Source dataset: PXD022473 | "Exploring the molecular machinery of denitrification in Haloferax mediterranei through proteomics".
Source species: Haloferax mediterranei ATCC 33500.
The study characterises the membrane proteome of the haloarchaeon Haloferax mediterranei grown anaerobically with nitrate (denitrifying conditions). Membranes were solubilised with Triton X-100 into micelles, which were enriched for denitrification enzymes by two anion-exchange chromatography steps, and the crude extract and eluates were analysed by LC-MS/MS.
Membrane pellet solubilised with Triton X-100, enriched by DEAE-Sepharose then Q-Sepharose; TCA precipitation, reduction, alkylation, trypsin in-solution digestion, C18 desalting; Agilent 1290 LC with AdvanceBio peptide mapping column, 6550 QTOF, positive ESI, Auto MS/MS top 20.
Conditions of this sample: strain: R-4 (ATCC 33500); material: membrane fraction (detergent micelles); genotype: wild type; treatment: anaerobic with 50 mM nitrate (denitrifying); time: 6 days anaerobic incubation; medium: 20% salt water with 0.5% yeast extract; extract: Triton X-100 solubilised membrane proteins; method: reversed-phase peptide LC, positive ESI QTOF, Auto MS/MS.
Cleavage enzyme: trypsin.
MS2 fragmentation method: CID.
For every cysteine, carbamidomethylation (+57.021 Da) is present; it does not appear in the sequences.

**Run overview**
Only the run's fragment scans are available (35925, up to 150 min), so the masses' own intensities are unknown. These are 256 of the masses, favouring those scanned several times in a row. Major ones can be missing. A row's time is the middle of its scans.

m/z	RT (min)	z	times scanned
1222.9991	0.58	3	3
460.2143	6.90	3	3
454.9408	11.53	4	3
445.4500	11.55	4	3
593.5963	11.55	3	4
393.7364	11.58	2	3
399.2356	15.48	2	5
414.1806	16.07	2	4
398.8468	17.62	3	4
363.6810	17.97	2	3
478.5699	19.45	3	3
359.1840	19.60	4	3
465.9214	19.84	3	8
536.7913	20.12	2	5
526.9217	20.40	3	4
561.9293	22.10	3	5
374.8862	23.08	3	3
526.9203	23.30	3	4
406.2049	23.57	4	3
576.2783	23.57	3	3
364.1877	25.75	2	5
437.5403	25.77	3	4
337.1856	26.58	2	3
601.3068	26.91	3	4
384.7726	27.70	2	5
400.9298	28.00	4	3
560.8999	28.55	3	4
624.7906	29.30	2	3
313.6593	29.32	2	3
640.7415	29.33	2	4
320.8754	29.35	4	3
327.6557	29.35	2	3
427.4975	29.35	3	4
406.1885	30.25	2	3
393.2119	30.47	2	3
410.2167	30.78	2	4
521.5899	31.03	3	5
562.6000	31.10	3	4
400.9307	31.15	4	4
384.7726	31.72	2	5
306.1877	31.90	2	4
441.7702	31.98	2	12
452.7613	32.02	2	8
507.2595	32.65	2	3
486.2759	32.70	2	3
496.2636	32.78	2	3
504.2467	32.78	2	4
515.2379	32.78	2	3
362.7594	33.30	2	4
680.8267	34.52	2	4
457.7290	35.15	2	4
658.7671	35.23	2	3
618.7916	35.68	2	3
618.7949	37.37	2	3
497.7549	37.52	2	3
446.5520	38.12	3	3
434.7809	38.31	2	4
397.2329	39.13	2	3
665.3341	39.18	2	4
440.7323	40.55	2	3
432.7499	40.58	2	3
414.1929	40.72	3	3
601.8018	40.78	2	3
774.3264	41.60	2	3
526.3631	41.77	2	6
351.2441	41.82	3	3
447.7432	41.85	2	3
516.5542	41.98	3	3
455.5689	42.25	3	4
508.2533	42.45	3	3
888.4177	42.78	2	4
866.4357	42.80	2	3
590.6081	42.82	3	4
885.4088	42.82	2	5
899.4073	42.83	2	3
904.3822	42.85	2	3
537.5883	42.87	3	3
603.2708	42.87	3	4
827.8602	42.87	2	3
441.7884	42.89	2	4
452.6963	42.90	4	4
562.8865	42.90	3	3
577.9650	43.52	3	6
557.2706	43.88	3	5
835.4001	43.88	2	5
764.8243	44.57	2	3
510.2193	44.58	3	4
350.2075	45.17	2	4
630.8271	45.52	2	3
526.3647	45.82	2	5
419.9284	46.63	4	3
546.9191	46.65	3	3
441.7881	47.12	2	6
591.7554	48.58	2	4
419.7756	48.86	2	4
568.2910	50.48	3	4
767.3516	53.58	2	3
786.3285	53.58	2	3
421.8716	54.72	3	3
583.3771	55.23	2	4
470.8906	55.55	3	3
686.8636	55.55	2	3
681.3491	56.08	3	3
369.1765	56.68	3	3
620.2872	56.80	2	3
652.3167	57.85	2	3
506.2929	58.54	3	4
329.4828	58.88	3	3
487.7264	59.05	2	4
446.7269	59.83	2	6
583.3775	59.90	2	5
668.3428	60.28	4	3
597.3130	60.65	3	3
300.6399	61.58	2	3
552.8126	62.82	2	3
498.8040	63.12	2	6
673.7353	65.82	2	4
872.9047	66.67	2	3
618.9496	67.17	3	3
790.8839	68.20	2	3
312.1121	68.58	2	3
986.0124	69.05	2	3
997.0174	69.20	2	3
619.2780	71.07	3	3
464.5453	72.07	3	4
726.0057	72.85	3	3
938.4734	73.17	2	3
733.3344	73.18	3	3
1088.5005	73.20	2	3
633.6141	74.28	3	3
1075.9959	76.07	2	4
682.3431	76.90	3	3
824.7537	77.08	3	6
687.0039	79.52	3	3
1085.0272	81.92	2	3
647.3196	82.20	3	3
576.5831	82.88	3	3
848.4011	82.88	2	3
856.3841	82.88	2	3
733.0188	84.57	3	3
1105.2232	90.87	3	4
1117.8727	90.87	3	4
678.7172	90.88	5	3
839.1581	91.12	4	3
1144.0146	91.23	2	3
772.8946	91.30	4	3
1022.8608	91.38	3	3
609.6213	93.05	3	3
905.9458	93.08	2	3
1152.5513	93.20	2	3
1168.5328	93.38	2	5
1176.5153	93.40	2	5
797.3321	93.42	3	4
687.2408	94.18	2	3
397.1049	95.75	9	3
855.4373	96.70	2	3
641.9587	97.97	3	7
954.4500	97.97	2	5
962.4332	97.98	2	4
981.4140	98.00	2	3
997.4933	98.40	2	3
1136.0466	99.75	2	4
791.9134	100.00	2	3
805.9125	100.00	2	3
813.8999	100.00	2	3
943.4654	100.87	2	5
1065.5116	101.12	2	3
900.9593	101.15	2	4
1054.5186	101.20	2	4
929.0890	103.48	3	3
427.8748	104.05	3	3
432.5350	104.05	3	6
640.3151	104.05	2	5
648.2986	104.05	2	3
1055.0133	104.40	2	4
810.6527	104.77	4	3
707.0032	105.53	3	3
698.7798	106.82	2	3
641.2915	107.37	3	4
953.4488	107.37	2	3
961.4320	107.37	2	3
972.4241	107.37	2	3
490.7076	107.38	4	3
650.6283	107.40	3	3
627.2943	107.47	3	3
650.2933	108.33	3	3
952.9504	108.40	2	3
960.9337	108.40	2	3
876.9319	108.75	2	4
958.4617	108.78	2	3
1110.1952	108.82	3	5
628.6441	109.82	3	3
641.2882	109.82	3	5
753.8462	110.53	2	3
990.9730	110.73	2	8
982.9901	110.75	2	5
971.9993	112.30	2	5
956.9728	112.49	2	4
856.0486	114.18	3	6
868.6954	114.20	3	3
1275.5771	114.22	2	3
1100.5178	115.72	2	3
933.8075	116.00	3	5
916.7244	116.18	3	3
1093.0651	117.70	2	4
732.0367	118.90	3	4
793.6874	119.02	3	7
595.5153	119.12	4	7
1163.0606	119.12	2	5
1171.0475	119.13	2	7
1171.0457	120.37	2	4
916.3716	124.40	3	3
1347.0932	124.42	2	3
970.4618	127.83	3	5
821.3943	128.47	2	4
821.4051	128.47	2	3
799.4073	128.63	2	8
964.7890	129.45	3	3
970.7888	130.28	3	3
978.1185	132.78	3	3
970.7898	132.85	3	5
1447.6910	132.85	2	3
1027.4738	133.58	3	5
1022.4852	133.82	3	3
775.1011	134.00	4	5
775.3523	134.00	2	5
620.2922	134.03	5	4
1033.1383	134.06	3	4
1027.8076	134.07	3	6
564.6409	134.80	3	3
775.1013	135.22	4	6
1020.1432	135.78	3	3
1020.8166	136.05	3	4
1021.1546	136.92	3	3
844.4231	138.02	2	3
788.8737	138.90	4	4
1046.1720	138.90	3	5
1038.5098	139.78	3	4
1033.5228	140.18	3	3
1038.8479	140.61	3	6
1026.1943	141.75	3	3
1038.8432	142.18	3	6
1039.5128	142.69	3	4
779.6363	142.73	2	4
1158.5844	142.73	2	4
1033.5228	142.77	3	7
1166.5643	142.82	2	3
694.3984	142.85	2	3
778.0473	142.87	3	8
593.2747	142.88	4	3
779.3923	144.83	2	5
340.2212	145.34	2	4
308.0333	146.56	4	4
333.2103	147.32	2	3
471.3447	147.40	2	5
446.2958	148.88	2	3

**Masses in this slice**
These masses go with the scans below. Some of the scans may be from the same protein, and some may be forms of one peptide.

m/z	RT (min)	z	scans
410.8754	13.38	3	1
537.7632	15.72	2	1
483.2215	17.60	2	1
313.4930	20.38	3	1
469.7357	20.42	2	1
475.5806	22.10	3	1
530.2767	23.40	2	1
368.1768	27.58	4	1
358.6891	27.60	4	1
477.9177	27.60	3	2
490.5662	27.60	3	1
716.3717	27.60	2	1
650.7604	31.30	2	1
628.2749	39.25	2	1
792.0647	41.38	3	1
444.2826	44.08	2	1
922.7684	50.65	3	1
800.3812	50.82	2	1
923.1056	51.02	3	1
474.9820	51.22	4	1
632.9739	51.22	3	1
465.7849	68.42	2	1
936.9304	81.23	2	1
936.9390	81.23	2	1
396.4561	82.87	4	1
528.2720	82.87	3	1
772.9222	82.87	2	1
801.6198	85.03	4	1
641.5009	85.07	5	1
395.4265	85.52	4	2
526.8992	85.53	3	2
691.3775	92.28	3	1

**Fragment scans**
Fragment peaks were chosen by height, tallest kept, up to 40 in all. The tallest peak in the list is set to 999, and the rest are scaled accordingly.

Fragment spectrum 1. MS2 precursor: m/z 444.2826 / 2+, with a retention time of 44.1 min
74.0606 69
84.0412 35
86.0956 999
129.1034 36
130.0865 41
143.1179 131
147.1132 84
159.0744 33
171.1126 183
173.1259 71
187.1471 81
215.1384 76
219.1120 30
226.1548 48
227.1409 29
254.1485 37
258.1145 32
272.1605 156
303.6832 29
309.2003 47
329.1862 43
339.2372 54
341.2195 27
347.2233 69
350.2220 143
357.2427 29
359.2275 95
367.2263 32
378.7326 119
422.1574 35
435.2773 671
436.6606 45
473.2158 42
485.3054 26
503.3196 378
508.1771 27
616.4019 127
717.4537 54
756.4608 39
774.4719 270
Labelled peaks:
m/z 147.1132: y1
m/z 503.3196: y5
m/z 616.4019: y6
m/z 717.4537: y7
m/z 359.2275: y7++
m/z 774.4719: y8
m/z 171.1126: b2
m/z 272.1605: b3
m/z 129.1034: y1-H2O
m/z 130.0865: y1-NH3
m/z 215.1384: y4-NH3++
m/z 485.3054: y5-H2O
m/z 350.2220: y7-H2O++
m/z 756.4608: y8-H2O
m/z 378.7326: y8-H2O++
m/z 254.1485: b3-H2O
m/z 143.1179: a2
m/z 435.2773: parent-H2O++
m/z 74.0606: immonium T
m/z 86.0956: immonium L/I
Interpretation: LGTIGVTVK [high, 99%]
From: Small ribosomal subunit protein uS3 (rps3P, I3R7Q3)

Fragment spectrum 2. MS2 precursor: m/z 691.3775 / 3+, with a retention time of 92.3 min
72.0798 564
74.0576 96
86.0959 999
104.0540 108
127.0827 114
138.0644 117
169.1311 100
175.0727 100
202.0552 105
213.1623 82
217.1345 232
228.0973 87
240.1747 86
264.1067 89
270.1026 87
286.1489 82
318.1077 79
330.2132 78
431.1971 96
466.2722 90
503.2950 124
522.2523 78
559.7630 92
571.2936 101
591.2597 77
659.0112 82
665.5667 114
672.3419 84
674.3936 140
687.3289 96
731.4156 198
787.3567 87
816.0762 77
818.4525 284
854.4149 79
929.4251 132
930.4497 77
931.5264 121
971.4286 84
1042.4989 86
Labelled peaks:
m/z 503.2950: y5
m/z 674.3936: y6
m/z 731.4156: y7
m/z 818.4525: y8
m/z 931.5264: y9
m/z 466.2722: y9++
m/z 431.1971: b4
m/z 672.3419: b7
m/z 929.4251: b10
m/z 286.1489: y3-NH3
m/z 217.1345: a2
m/z 213.1623: int(IV)
m/z 72.0798: immonium V
m/z 86.0959: immonium L/I
m/z 104.0540: immonium M
Interpretation: IMDAGALGAEIVLSGK(carb)VTGAR [low, 40%]
From: Small ribosomal subunit protein uS3 (rps3P, I3R7Q3), if the peptide is right

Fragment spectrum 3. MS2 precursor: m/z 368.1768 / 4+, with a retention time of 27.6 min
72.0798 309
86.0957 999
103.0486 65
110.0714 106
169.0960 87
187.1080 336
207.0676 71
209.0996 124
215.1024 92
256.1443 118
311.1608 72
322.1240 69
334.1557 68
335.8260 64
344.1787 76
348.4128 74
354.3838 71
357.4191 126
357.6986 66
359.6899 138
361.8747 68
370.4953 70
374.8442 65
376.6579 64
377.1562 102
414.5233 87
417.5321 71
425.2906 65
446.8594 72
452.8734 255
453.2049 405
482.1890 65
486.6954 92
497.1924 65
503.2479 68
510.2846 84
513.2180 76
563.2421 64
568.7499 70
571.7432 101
Labelled peaks:
m/z 510.2846: y4
m/z 359.6899: y6++
m/z 486.6954: y8++
m/z 571.7432: y10++
m/z 414.5233: y11+++
m/z 452.8734: y12+++
m/z 513.2180: y9-H2O++
m/z 563.2421: y10-NH3++
m/z 169.0960: int(AP)
m/z 187.1080: int(DV-CO)
m/z 209.0996: int(HA)
m/z 215.1024: int(DV)
m/z 72.0798: immonium V
m/z 86.0957: immonium L/I
m/z 110.0714: immonium H
m/z 453.2049: y12+++ iso1
Interpretation: IDVVATDHAPHTR and a calcium ion in place of two protons (+37.947 Da), position not fixed by the fragments [fairly high, 90%]
From: Dihydroorotase (pyrC, I3R5S7)

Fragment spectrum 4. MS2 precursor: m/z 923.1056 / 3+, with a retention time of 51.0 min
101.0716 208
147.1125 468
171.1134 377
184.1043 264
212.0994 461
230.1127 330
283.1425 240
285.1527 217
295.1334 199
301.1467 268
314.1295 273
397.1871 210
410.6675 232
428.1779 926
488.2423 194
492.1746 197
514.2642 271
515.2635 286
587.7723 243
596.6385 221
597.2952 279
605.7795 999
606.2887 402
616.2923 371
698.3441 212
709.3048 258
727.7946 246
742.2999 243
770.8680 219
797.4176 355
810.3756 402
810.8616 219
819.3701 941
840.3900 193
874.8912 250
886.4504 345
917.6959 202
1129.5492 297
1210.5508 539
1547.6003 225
Labelled peaks:
m/z 147.1125: y1
m/z 709.3048: y7
m/z 810.3756: y8
m/z 1210.5508: y12
m/z 605.7795: y12++
m/z 819.3701: y16++
m/z 230.1127: b3
m/z 301.1467: b4
m/z 514.2642: b7
m/z 886.4504: b11
m/z 1129.5492: b13
m/z 810.8616: y16-NH3++
m/z 874.8912: y17-NH3++
m/z 212.0994: b3-H2O
m/z 283.1425: b4-H2O
m/z 397.1871: b6-H2O
m/z 597.2952: b8-H2O
m/z 698.3441: b9-H2O
m/z 797.4176: b10-H2O
m/z 171.1134: int(VA)
m/z 285.1527: int(AGGV)
m/z 428.1779: int(PNTD)
m/z 101.0716: immonium Q
m/z 515.2635: b7 iso1
Interpretation: SAAAGGVTTVADQPNTDPTTTTGDGFDAK isolated at M+1 [fairly high, 90%]
From: Dihydroorotase (pyrC, I3R5S7)

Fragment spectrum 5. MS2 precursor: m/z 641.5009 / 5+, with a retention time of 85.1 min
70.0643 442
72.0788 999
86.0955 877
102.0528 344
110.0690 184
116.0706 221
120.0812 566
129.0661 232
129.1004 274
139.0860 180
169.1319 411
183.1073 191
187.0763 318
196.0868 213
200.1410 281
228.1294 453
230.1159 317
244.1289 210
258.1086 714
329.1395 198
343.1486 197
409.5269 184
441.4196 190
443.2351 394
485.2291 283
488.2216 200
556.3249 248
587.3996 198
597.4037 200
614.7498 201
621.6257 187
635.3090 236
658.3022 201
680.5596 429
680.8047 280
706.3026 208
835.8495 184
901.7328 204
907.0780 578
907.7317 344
Labelled peaks:
m/z 443.2351: y5
m/z 556.3249: y6
m/z 907.0780: y26+++
m/z 129.0661: b2
m/z 258.1086: b3
m/z 329.1395: b4
m/z 485.2291: b6
m/z 230.1159: a3
m/z 70.0643: immonium P
m/z 72.0788: immonium V
m/z 86.0955: immonium L/I
m/z 110.0690: immonium H
m/z 120.0812: immonium F
Interpretation: AGEAGVPVTVHAEDAELFDESAIEGDLGGPGR with a potassium ion in place of a proton (+37.956 Da); the site is not settled [low, 40%]
From: Dihydroorotase (pyrC, I3R5S7), if the peptide is right

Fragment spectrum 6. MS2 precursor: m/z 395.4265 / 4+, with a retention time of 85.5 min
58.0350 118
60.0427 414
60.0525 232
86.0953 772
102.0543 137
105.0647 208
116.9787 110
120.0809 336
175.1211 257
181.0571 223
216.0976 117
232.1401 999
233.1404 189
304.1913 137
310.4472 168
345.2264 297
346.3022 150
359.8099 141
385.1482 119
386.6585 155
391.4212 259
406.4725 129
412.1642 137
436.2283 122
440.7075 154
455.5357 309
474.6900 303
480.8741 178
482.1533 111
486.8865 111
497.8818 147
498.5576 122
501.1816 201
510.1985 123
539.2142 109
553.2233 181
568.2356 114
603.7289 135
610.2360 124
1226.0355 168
Labelled peaks:
m/z 175.1211: y1
m/z 232.1401: y2
m/z 345.2264: y3
m/z 568.2356: y9++
m/z 216.0976: b2
m/z 539.2142: int(DEFF)
m/z 86.0953: immonium L/I
m/z 102.0543: immonium E
m/z 120.0809: immonium F
Interpretation: SQIDEFFAEELGR and a calcium ion in place of two protons (+37.947 Da), position not fixed by the fragments [low, 40%]
From: Small ribosomal subunit protein uS3 (rps3P, I3R7Q3), if the peptide is right

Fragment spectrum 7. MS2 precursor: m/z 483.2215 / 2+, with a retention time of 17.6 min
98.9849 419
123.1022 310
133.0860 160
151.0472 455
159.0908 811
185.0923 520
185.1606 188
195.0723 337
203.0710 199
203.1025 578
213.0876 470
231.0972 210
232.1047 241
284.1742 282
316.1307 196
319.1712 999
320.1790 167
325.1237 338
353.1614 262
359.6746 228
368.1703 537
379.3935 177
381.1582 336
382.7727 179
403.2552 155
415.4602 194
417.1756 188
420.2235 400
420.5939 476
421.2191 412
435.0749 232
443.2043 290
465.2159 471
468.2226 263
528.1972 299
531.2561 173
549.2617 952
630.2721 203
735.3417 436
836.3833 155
Labelled peaks:
m/z 319.1712: y3
m/z 420.2235: y4
m/z 549.2617: y5
m/z 735.3417: y6
m/z 368.1703: y6++
m/z 836.3833: y7
m/z 231.0972: b2
m/z 417.1756: b3
m/z 531.2561: y5-H2O
m/z 213.0876: b2-H2O
m/z 203.1025: a2
m/z 316.1307: int(WE)
m/z 159.0908: immonium W
Interpretation: ETWETGSR [high, 99%]
From: Dihydroorotase (pyrC, I3R5S7)

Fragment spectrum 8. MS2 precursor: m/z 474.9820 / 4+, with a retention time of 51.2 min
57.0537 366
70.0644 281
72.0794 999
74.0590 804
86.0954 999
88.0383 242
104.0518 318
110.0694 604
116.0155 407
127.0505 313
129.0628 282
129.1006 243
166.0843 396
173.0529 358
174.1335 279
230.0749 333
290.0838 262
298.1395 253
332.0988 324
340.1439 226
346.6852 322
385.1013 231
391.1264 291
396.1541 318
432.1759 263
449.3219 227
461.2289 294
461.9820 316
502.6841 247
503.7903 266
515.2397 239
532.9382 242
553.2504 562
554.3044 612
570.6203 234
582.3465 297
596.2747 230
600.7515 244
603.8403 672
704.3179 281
Labelled peaks:
m/z 503.7903: y8++
m/z 554.3044: y9++
m/z 603.8403: y10++
m/z 532.9382: y13+++
m/z 173.0529: b2
m/z 230.0749: b3
m/z 88.0383: a1
m/z 391.1264: int(TCE)
m/z 70.0644: immonium P
m/z 72.0794: immonium V
m/z 74.0590: immonium T
m/z 86.0954: immonium L/I
m/z 110.0694: immonium H
Interpretation: DGGATCEVTPHHLFLSR [fairly high, 90%]
From: Dihydroorotase (pyrC, I3R5S7)

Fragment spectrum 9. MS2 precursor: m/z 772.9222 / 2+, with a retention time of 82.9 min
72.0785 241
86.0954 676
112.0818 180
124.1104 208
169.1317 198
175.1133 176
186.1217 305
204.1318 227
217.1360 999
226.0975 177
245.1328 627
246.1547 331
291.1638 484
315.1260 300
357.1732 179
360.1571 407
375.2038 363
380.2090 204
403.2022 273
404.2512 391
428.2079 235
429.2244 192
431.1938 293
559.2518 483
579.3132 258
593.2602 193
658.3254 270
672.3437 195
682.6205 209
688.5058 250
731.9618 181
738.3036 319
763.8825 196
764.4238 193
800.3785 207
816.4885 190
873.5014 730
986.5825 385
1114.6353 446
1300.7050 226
Labelled peaks:
m/z 204.1318: y2
m/z 291.1638: y3
m/z 404.2512: y4
m/z 816.4885: y8
m/z 873.5014: y9
m/z 986.5825: y10
m/z 1114.6353: y12
m/z 1300.7050: y14
m/z 245.1328: b2
m/z 360.1571: b3
m/z 431.1938: b4
m/z 559.2518: b6
m/z 672.3437: b7
m/z 186.1217: y2-H2O
m/z 217.1360: a2
m/z 403.2022: a4
m/z 315.1260: int(DAGA)
m/z 72.0785: immonium V
m/z 86.0954: immonium L/I
Interpretation: IMDAGALGAEIVLSGK [high, 99%]
From: Small ribosomal subunit protein uS3 (rps3P, I3R7Q3)

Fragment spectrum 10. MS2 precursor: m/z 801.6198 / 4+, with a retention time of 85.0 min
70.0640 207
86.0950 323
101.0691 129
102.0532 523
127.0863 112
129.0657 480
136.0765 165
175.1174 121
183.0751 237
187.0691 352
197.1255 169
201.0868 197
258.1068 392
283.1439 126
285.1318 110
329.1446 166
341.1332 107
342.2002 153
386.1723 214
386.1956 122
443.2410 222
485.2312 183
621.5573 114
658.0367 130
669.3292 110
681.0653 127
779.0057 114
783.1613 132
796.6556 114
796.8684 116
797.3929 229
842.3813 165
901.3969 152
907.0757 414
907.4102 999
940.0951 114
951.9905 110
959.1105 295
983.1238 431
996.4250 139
Labelled peaks:
m/z 175.1174: y1
m/z 443.2410: y5
m/z 907.0757: y26+++
m/z 940.0951: y27+++
m/z 959.1105: y28+++
m/z 129.0657: b2
m/z 258.1068: b3
m/z 329.1446: b4
m/z 386.1723: b5
m/z 485.2312: b6
m/z 101.0691: a2
m/z 70.0640: immonium P
m/z 86.0950: immonium L/I
m/z 102.0532: immonium E
m/z 907.4102: y26+++ iso1
Interpretation: AGEAGVPVTVHAEDAELFDESAIEGDLGGPGR and a calcium ion in place of two protons (+37.947 Da), position not fixed by the fragments [low, 40%]
From: Dihydroorotase (pyrC, I3R5S7), if the peptide is right

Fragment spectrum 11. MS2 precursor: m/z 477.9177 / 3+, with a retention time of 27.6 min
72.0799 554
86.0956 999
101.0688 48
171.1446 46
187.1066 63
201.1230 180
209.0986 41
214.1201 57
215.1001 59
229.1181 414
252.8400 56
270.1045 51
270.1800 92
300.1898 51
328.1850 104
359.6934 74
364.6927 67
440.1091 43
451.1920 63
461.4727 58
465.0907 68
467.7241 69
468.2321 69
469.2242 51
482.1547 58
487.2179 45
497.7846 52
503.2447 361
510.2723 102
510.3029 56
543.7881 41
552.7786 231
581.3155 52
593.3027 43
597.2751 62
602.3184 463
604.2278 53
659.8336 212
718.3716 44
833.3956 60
Relative to scan 3, the neutral mass is about 37.95 Da lighter. Recurring here: that scan's y4 and y6++. Shifted by that mass, divided by the ion's charge: scan 3's y8++ to 467.7241, y10++ to 552.7786.
Labelled peaks:
m/z 510.2723: y4
m/z 581.3155: y5
m/z 718.3716: y6
m/z 359.6934: y6++
m/z 833.3956: y7
m/z 467.7241: y8++
m/z 503.2447: y9++
m/z 552.7786: y10++
m/z 602.3184: y11++
m/z 659.8336: y12++
m/z 229.1181: b2
m/z 328.1850: b3
m/z 593.3027: y11-H2O++
m/z 201.1230: a2
m/z 300.1898: a3
m/z 187.1066: int(DV-CO)
m/z 215.1001: int(DV)
m/z 270.1800: int(VVA)
m/z 72.0799: immonium V
m/z 86.0956: immonium L/I
Interpretation: IDVVATDHAPHTR [high, 99%]
From: Dihydroorotase (pyrC, I3R5S7)

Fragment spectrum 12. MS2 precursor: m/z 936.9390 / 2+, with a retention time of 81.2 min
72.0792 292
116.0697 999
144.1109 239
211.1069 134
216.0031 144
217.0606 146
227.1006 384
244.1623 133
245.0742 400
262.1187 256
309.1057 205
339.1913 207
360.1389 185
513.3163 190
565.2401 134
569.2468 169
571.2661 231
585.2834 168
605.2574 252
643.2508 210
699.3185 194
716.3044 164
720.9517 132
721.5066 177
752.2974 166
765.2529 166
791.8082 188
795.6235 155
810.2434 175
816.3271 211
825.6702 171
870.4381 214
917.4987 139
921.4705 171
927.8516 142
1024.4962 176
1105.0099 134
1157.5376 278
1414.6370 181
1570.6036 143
Labelled peaks:
m/z 116.0697: y1
m/z 360.1389: y3
m/z 716.3044: y6
m/z 262.1187: b2
m/z 605.2574: b5
m/z 1157.5376: b10
m/z 1414.6370: b12
m/z 227.1006: y2-H2O
m/z 72.0792: immonium V
Interpretation: FNLDDPQIDVQEVDEP [medium, 75%]
From: Small ribosomal subunit protein uS3 (rps3P, I3R7Q3), if the peptide is right

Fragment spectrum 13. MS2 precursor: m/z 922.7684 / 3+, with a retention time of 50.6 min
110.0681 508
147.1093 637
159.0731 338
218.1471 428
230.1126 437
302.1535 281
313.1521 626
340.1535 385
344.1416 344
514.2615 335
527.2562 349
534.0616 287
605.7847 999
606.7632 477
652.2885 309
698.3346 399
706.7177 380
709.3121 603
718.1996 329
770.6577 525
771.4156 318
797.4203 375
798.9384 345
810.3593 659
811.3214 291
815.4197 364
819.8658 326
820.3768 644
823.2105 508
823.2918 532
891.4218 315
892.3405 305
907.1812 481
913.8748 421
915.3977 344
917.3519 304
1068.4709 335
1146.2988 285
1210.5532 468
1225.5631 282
Labelled peaks:
m/z 218.1471: y2
m/z 652.2885: y6
m/z 709.3121: y7
m/z 810.3593: y8
m/z 1210.5532: y12
m/z 605.7847: y12++
m/z 230.1126: b3
m/z 514.2615: b7
m/z 815.4197: b10
m/z 698.3346: b9-H2O
m/z 797.4203: b10-H2O
m/z 313.1521: int(PNT)
Interpretation: SAAAGGVTTVADQPNTDPTTTTGDGFDAK [fairly high, 90%]
From: Dihydroorotase (pyrC, I3R5S7)

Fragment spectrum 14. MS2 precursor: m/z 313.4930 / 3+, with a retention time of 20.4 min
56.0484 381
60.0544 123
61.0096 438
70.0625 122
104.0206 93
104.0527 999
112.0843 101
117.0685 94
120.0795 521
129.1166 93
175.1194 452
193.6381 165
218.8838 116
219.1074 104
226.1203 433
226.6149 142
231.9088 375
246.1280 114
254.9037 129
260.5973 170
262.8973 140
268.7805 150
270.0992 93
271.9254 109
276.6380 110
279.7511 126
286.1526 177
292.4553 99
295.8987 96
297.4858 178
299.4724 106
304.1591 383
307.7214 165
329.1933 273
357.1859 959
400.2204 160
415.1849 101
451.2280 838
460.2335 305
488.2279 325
Labelled peaks:
m/z 175.1194: y1
m/z 304.1591: y2
m/z 451.2280: y3
m/z 226.1203: y3++
m/z 286.1526: b2
m/z 357.1859: b3
m/z 488.2279: b4
m/z 329.1933: a3
m/z 460.2335: a4
m/z 104.0527: immonium M
m/z 120.0795: immonium F
Interpretation: REAMFER [fairly high, 85%]
From: Dihydroorotase (pyrC, I3R5S7)

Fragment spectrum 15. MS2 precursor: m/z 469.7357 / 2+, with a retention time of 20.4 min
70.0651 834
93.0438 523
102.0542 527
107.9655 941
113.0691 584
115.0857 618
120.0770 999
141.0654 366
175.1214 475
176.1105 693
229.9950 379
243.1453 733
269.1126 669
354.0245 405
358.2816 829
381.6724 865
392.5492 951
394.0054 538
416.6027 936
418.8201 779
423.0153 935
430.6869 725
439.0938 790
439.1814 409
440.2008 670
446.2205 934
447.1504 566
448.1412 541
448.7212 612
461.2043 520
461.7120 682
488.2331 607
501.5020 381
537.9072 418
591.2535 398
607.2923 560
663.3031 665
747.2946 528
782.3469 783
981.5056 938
Labelled peaks:
m/z 175.1214: y1
m/z 782.3469: y6
m/z 488.2331: b4
m/z 102.0542: immonium E
Interpretation: REAMFER [fairly high, 90%]
From: Dihydroorotase (pyrC, I3R5S7)

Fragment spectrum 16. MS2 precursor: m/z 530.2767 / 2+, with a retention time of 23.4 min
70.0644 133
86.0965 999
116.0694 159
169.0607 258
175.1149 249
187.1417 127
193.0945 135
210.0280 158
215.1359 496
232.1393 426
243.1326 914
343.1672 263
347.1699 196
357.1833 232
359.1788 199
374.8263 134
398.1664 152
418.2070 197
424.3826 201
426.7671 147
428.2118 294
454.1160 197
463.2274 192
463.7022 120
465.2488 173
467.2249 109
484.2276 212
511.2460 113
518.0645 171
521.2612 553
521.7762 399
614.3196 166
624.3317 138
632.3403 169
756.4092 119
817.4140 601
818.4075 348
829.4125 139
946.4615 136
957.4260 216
Labelled peaks:
m/z 232.1393: y2
m/z 347.1699: y3
m/z 418.2070: y4
m/z 632.3403: y6
m/z 817.4140: y8
m/z 946.4615: y9
m/z 243.1326: b2
m/z 357.1833: b3
m/z 428.2118: b4
m/z 614.3196: y6-H2O
m/z 511.2460: b5-H2O
m/z 624.3317: b6-H2O
m/z 215.1359: a2
m/z 521.2612: parent-H2O++
m/z 86.0965: immonium L/I
Interpretation: IENATLADGR [high, 99%]
From: Dihydroorotase (pyrC, I3R5S7)

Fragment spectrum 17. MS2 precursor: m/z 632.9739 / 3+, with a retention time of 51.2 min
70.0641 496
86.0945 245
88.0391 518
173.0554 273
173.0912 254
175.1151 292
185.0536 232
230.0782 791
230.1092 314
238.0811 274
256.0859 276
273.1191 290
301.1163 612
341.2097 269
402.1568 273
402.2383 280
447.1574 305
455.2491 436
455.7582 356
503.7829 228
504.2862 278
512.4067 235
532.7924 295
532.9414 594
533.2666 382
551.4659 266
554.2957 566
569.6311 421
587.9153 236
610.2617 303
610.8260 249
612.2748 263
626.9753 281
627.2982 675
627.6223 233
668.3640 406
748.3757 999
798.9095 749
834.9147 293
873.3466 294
The same neutral mass as scan 8, at another charge and at about the same time. The peaks in common include scan 8's b2, b3, y8++ and y9++.
Labelled peaks:
m/z 455.2491: y7++
m/z 503.7829: y8++
m/z 554.2957: y9++
m/z 668.3640: y11++
m/z 748.3757: y12++
m/z 798.9095: y13++
m/z 173.0554: b2
m/z 230.0782: b3
m/z 301.1163: b4
m/z 402.1568: b5
m/z 504.2862: y4-H2O
m/z 873.3466: b9-H2O
m/z 88.0391: a1
m/z 273.1191: a4
m/z 626.9753: parent-H2O+++
m/z 627.2982: parent-NH3+++
m/z 173.0912: int(AT)
m/z 70.0641: immonium P
m/z 86.0945: immonium L/I
Interpretation: DGGATCEVTPHHLFLSR [high, 99%]
From: Dihydroorotase (pyrC, I3R5S7)

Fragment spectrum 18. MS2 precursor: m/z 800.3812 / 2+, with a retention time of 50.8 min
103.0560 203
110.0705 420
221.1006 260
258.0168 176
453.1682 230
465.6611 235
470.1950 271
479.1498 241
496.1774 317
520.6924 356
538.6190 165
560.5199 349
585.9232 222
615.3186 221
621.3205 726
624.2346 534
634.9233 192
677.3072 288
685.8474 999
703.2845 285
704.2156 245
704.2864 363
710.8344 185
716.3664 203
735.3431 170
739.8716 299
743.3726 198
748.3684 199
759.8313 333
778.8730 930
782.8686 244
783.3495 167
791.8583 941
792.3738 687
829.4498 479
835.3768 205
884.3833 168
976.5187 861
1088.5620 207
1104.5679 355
Labelled peaks:
m/z 716.3664: y6
m/z 829.4498: y7
m/z 976.5187: y8
m/z 1104.5679: y9
m/z 621.3205: y10++
m/z 685.8474: y11++
m/z 496.1774: b4
m/z 624.2346: b5
m/z 884.3833: b7
m/z 791.8583: parent-NH3++
m/z 110.0705: immonium H
Interpretation: (carb)-ADEHQFIENGLQR [low, 45%]
From: Small ribosomal subunit protein uS3 (rps3P, I3R7Q3), if the peptide is right

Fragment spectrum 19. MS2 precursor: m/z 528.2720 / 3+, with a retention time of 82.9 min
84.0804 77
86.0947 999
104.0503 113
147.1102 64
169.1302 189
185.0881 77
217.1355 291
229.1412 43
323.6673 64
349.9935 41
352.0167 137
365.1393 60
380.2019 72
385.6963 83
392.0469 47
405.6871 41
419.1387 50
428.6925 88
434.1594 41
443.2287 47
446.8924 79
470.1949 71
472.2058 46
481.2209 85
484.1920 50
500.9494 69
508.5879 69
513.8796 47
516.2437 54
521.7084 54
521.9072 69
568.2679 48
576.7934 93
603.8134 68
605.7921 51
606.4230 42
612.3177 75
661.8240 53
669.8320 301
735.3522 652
Labelled peaks: -
Interpretation: unidentified

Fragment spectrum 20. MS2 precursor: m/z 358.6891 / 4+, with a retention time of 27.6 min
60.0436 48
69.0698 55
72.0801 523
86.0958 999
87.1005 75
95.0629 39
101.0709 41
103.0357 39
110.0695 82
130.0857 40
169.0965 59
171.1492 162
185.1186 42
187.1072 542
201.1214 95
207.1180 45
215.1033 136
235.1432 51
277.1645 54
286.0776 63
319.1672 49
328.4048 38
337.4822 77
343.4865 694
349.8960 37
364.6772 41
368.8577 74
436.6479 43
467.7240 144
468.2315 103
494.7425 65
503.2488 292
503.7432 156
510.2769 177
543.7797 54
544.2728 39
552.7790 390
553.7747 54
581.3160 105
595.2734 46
Same neutral mass as scan 11, at another charge and at about the same time. Shared peaks include scan 11's y4, y5, y8++, y9++ and y10++.
Labelled peaks:
m/z 207.1180: y3++
m/z 510.2769: y4
m/z 581.3160: y5
m/z 467.7240: y8++
m/z 503.2488: y9++
m/z 552.7790: y10++
m/z 368.8577: y10+++
m/z 494.7425: y9-NH3++
m/z 543.7797: y10-H2O++
m/z 544.2728: y10-NH3++
m/z 201.1214: a2
m/z 169.0965: int(AP)
m/z 187.1072: int(DV-CO)
m/z 215.1033: int(DV)
m/z 72.0801: immonium V
m/z 86.0958: immonium L/I
m/z 110.0695: immonium H
m/z 87.1005: immonium L/I iso1
Interpretation: IDVVATDHAPHTR [high, 99%]
From: Dihydroorotase (pyrC, I3R5S7)

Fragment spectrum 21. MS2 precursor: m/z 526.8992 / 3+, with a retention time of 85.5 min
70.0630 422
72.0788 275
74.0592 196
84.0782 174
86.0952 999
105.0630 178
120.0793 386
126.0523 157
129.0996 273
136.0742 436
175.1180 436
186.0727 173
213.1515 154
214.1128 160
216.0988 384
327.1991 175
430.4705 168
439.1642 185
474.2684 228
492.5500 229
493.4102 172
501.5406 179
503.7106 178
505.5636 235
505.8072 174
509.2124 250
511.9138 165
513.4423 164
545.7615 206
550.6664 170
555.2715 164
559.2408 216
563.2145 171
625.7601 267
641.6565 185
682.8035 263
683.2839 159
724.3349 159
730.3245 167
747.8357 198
Labelled peaks: -
Interpretation: not identified

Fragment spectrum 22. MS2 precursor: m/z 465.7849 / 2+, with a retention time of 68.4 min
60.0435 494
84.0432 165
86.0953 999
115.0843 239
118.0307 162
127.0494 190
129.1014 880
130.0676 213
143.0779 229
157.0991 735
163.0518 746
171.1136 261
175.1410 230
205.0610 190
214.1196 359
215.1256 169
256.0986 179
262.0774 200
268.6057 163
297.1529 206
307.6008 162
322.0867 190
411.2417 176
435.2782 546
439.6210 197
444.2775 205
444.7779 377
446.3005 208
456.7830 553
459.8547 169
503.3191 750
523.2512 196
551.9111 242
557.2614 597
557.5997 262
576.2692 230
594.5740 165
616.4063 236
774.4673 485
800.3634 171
Compared with scan 1, the neutral mass is about 43.00 Da heavier. Shared peaks include scan 1's y5, y6 and y8. Shifted by that mass: scan 1's b2 to 214.1196.
Labelled peaks:
m/z 446.3005: y4
m/z 503.3191: y5
m/z 616.4063: y6
m/z 774.4673: y8
m/z 157.0991: b1
m/z 214.1196: b2
m/z 297.1529: b3-H2O
m/z 129.1014: a1
m/z 456.7830: parent-H2O++
m/z 171.1136: int(IG)
m/z 86.0953: immonium L/I
Interpretation: (carb)-LGTIGVTVK [fairly high, 85%]
From: Small ribosomal subunit protein uS3 (rps3P, I3R7Q3)

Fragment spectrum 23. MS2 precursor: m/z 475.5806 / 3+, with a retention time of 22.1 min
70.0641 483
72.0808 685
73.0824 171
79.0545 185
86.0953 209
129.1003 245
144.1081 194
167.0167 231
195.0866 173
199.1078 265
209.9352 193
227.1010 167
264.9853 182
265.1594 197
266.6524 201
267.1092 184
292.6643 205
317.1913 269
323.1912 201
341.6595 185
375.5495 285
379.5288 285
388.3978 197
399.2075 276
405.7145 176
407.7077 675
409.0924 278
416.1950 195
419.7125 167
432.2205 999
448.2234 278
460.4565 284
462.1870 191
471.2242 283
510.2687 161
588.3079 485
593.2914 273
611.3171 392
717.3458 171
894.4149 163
Labelled peaks:
m/z 317.1913: y3
m/z 432.2205: y4
m/z 588.3079: y6
m/z 717.3458: y7
m/z 407.7077: y8++
m/z 510.2687: b5
m/z 611.3171: b6
m/z 894.4149: b9
m/z 199.1078: int(TP)
m/z 227.1010: int(PE)
m/z 70.0641: immonium P
m/z 72.0808: immonium V
m/z 86.0953: immonium L/I
Interpretation: IAHTSTPEGVDAAR [fairly high, 90%]
From: Dihydroorotase (pyrC, I3R5S7)

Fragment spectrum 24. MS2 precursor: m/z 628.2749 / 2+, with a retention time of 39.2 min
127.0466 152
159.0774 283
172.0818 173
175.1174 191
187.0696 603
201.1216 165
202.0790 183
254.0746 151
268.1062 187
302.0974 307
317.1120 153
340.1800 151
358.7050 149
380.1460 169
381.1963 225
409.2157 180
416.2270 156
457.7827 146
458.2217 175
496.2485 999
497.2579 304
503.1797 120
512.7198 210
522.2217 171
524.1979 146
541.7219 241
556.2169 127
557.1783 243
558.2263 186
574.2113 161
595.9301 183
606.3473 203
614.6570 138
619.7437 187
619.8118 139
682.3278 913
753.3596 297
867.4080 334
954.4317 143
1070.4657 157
Labelled peaks:
m/z 175.1174: y1
m/z 409.2157: y3
m/z 496.2485: y4
m/z 682.3278: y5
m/z 753.3596: y6
m/z 867.4080: y7
m/z 954.4317: y8
m/z 187.0696: b2
m/z 302.0974: b3
m/z 503.1797: b5
m/z 574.2113: b6
m/z 557.1783: b6-NH3
m/z 159.0774: a2
m/z 619.7437: parent-NH3++
m/z 202.0790: int(SN)
Interpretation: DADSNAWSAYR [high, 99%]
From: Dihydroorotase (pyrC, I3R5S7)

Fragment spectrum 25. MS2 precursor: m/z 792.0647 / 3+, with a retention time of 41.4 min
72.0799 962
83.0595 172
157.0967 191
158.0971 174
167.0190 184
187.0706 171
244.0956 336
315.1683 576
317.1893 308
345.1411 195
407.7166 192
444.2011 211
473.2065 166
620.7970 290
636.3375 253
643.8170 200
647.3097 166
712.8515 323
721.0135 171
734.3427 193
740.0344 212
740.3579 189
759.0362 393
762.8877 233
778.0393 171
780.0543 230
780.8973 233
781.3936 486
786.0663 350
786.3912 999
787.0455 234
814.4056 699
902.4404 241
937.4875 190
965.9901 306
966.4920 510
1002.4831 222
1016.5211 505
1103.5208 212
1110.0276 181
Labelled peaks:
m/z 317.1893: y3
m/z 814.4056: y8
m/z 1002.4831: y10
m/z 1103.5208: y11
m/z 620.7970: y12++
m/z 712.8515: y14++
m/z 781.3936: y15++
m/z 937.4875: y18++
m/z 965.9901: y19++
m/z 1016.5211: y20++
m/z 740.0344: y22+++
m/z 759.0362: y23+++
m/z 157.0967: b2
m/z 444.2011: b5
m/z 636.3375: b13++
m/z 780.8973: b16++
m/z 647.3097: y13-H2O++
m/z 786.0663: parent-H2O+++
m/z 786.3912: parent-NH3+++
m/z 187.0706: int(GE)
m/z 345.1411: int(GGET)
m/z 72.0799: immonium V
m/z 966.4920: y19++ iso1
Interpretation: VGGETGAQIHIAHTSTPEGVDAAR [fairly high, 90%]
From: Dihydroorotase (pyrC, I3R5S7)

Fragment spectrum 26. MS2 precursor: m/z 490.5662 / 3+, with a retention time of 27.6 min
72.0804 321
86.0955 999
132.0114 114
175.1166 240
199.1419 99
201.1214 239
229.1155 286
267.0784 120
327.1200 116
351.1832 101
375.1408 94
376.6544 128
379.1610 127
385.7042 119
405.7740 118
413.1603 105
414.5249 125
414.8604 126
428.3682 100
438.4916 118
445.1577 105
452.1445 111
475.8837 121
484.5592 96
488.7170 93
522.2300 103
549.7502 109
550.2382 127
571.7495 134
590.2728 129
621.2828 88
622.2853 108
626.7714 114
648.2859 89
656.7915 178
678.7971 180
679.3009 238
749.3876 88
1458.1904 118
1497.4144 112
Labelled peaks:
m/z 175.1166: y1
m/z 571.7495: y10++
m/z 621.2828: y11++
m/z 414.5249: y11+++
m/z 678.7971: y12++
m/z 229.1155: b2
m/z 648.2859: b12++
m/z 351.1832: y6-NH3++
m/z 201.1214: a2
m/z 484.5592: parent-H2O+++
m/z 199.1419: int(VV)
m/z 72.0804: immonium V
m/z 86.0955: immonium L/I
m/z 414.8604: y11+++ iso1
m/z 679.3009: y12++ iso1
Interpretation: IDVVATDHAPHTR, carrying a calcium ion in place of two protons (+37.947 Da) at an undetermined site [low, 40%]
From: Dihydroorotase (pyrC, I3R5S7), if the peptide is right

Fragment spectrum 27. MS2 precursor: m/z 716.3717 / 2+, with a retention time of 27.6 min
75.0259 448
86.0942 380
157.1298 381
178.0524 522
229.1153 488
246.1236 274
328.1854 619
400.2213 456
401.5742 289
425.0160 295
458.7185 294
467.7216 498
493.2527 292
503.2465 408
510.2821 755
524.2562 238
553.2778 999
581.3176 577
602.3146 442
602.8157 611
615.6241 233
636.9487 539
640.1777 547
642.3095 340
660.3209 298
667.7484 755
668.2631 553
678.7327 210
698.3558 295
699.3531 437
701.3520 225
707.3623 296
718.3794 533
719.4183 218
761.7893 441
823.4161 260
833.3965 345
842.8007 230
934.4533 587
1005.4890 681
Same neutral mass as scan 20, in a different charge state and at about the same time. Recurring here: that scan's y4, y5, y8++ and y9++.
Labelled peaks:
m/z 510.2821: y4
m/z 581.3176: y5
m/z 718.3794: y6
m/z 833.3965: y7
m/z 934.4533: y8
m/z 467.7216: y8++
m/z 1005.4890: y9
m/z 503.2465: y9++
m/z 602.3146: y11++
m/z 229.1153: b2
m/z 328.1854: b3
m/z 493.2527: y4-NH3
m/z 701.3520: y6-NH3
m/z 458.7185: y8-H2O++
m/z 707.3623: parent-H2O++
m/z 86.0942: immonium L/I
m/z 602.8157: y11++ iso1
Interpretation: IDVVATDHAPHTR [high, 99%]
From: Dihydroorotase (pyrC, I3R5S7)

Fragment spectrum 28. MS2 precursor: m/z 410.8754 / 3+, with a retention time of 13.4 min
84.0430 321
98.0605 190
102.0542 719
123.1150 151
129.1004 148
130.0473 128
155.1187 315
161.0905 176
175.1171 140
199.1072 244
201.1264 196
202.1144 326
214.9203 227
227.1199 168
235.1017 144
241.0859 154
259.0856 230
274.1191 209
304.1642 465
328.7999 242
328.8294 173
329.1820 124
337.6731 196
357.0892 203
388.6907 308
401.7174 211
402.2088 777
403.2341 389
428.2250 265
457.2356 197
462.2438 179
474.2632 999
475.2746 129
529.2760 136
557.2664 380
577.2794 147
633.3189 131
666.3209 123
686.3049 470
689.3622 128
Labelled peaks:
m/z 175.1171: y1
m/z 304.1642: y2
m/z 403.2341: y3
m/z 202.1144: y3++
m/z 474.2632: y4
m/z 337.6731: y6++
m/z 428.2250: b4
m/z 557.2664: b5
m/z 686.3049: b6
m/z 457.2356: y4-NH3
m/z 84.0430: immonium E-H2O
m/z 102.0542: immonium E
Interpretation: RAEAEEAAVER [high, 99%]
From: Dihydroorotase (pyrC, I3R5S7)

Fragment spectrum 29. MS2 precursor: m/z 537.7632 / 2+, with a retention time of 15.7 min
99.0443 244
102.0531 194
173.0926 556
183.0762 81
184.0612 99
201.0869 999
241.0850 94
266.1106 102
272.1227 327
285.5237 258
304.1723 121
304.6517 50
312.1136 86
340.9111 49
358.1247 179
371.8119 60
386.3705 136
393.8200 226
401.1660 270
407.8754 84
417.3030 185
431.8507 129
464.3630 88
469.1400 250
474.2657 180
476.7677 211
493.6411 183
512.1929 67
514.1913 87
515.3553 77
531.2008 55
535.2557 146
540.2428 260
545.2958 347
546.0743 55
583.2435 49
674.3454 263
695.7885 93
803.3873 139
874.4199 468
Labelled peaks:
m/z 474.2657: y4
m/z 674.3454: y6
m/z 803.3873: y7
m/z 874.4199: y8
m/z 201.0869: b2
m/z 272.1227: b3
m/z 401.1660: b4
m/z 183.0762: b2-H2O
m/z 512.1929: b5-H2O
m/z 173.0926: a2
Interpretation: AEAEEAAVER [fairly high, 90%]
From: Dihydroorotase (pyrC, I3R5S7)

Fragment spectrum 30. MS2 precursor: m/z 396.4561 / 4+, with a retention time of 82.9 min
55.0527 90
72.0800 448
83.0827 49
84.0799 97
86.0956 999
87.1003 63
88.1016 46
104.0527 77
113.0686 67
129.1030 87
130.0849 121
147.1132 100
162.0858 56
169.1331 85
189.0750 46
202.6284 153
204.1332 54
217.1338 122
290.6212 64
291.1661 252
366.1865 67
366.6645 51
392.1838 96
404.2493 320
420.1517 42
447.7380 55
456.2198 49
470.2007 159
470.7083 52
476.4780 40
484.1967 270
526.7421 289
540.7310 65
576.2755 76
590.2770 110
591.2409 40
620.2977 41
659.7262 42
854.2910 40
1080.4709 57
Labelled peaks:
m/z 147.1132: y1
m/z 204.1332: y2
m/z 291.1661: y3
m/z 404.2493: y4
m/z 202.6284: y4++
m/z 1080.4709: b11
m/z 129.1030: y1-H2O
m/z 130.0849: y1-NH3
m/z 470.2007: b5-H2O
m/z 217.1338: a2
m/z 72.0800: immonium V
m/z 84.0799: immonium K-NH3
m/z 86.0956: immonium L/I
m/z 104.0527: immonium M
m/z 87.1003: immonium L/I iso1
Interpretation: IMDAGALGAEIVLSGK with a potassium ion in place of a proton (+37.956 Da) (unlocalised) [low, 40%]
From: Small ribosomal subunit protein uS3 (rps3P, I3R7Q3), if the peptide is right

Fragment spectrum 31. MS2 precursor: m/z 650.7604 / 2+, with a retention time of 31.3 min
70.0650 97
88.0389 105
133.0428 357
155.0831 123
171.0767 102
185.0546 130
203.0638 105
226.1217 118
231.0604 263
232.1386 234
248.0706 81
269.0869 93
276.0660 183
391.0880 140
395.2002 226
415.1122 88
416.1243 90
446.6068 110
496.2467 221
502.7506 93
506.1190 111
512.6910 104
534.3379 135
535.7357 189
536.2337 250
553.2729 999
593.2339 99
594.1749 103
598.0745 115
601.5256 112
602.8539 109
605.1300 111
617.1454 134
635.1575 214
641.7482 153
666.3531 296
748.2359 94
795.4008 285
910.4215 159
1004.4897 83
Labelled peaks:
m/z 232.1386: y2
m/z 395.2002: y3
m/z 496.2467: y4
m/z 553.2729: y5
m/z 666.3531: y6
m/z 795.4008: y7
m/z 910.4215: y8
m/z 535.7357: y9++
m/z 593.2339: y10++
m/z 231.0604: b2
m/z 391.0880: b3
m/z 506.1190: b4
m/z 635.1575: b5
m/z 748.2359: b6
m/z 536.2337: y5-NH3
m/z 617.1454: b5-H2O
m/z 88.0389: a1
m/z 203.0638: a2
m/z 641.7482: parent-H2O++
m/z 133.0428: immonium C(cam)
Interpretation: DDCDELGTYGR [high, 99%]
From: Dihydroorotase (pyrC, I3R5S7)

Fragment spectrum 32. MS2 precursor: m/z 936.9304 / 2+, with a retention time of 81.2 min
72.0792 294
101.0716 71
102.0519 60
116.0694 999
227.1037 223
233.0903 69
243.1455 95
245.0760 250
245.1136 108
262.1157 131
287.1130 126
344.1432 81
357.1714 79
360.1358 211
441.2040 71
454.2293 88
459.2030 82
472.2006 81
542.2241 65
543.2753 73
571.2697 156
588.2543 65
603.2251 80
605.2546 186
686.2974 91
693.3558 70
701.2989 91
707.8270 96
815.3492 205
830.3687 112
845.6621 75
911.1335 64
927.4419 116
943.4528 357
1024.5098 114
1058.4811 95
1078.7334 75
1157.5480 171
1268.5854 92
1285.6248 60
Labelled peaks:
m/z 116.0694: y1
m/z 245.1136: y2
m/z 360.1358: y3
m/z 459.2030: y4
m/z 588.2543: y5
m/z 1268.5854: y11
m/z 262.1157: b2
m/z 605.2546: b5
m/z 830.3687: b7
m/z 943.4528: b8
m/z 1058.4811: b9
m/z 1157.5480: b10
m/z 1285.6248: b11
m/z 227.1037: y2-H2O
m/z 441.2040: y4-H2O
m/z 245.0760: int(DE)
m/z 344.1432: int(LDD)
m/z 454.2293: int(DPQI)
m/z 472.2006: int(DVQE)
m/z 72.0792: immonium V
m/z 101.0716: immonium Q
Interpretation: FNLDDPQIDVQEVDEP [high, 99%]
From: Small ribosomal subunit protein uS3 (rps3P, I3R7Q3)

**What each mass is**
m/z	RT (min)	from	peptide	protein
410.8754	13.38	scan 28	RAEAEEAAVER	pyrC
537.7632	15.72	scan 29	AEAEEAAVER	pyrC
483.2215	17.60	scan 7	ETWETGSR	pyrC
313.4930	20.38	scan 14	REAMFER	pyrC
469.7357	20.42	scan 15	REAMFER	pyrC
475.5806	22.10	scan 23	IAHTSTPEGVDAAR	pyrC
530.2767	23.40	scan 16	IENATLADGR	pyrC
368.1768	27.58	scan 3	IDVVATDHAPHTR + a calcium ion in place of two protons (+37.947 Da) (site open)	pyrC
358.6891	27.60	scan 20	IDVVATDHAPHTR	pyrC
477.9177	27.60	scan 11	IDVVATDHAPHTR	pyrC
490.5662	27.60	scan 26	IDVVATDHAPHTR with a calcium ion in place of two protons (+37.947 Da); the site is not settled (only a guess)	pyrC, if the peptide is right
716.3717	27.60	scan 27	IDVVATDHAPHTR	pyrC
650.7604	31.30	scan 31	DDCDELGTYGR	pyrC
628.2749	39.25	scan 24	DADSNAWSAYR	pyrC
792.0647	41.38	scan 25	VGGETGAQIHIAHTSTPEGVDAAR	pyrC
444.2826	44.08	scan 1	LGTIGVTVK	rps3P
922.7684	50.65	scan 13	SAAAGGVTTVADQPNTDPTTTTGDGFDAK	pyrC
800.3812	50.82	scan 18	(carb)-ADEHQFIENGLQR (only a guess)	rps3P, if the peptide is right
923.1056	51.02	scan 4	SAAAGGVTTVADQPNTDPTTTTGDGFDAK isolated at M+1	pyrC
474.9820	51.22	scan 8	DGGATCEVTPHHLFLSR	pyrC
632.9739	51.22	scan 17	DGGATCEVTPHHLFLSR	pyrC
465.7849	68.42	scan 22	(carb)-LGTIGVTVK	rps3P
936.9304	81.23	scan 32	FNLDDPQIDVQEVDEP	rps3P
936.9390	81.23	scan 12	FNLDDPQIDVQEVDEP (uncertain)	rps3P, if the peptide is right
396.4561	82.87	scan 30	IMDAGALGAEIVLSGK plus a potassium ion in place of a proton (+37.956 Da), site not determined (only a guess)	rps3P, if the peptide is right
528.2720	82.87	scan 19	unknown	-
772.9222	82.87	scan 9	IMDAGALGAEIVLSGK	rps3P
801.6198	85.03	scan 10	AGEAGVPVTVHAEDAELFDESAIEGDLGGPGR plus a calcium ion in place of two protons (+37.947 Da), site not determined (only a guess)	pyrC, if the peptide is right
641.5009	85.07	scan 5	AGEAGVPVTVHAEDAELFDESAIEGDLGGPGR + a potassium ion in place of a proton (+37.956 Da) (site open) (only a guess)	pyrC, if the peptide is right
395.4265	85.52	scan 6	SQIDEFFAEELGR + a calcium ion in place of two protons (+37.947 Da) (site open) (only a guess)	rps3P, if the peptide is right
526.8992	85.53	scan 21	unknown	-
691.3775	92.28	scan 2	IMDAGALGAEIVLSGK(carb)VTGAR (only a guess)	rps3P, if the peptide is right

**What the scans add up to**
- Scans 1, 9, 22 and 32: 3 peptides of Small ribosomal subunit protein uS3 (rps3P, I3R7Q3). These scans cover residues 73-88, 120-135 and 173-181 of its 300 residues. Scans 2, 6, 12, 18 and 30 may belong here too.
- Scans 3, 4, 7, 8, 11, 13, 14, 15, 16, 17, 20, 23, 24, 25, 27, 28, 29 and 31: 12 peptides of Dihydroorotase (pyrC, I3R5S7). These scans cover residues 3-12, 65-101, 193-214, 218-269, 280-286 and 292-304 of its 429 residues. Scans 5, 10 and 26 may belong here too.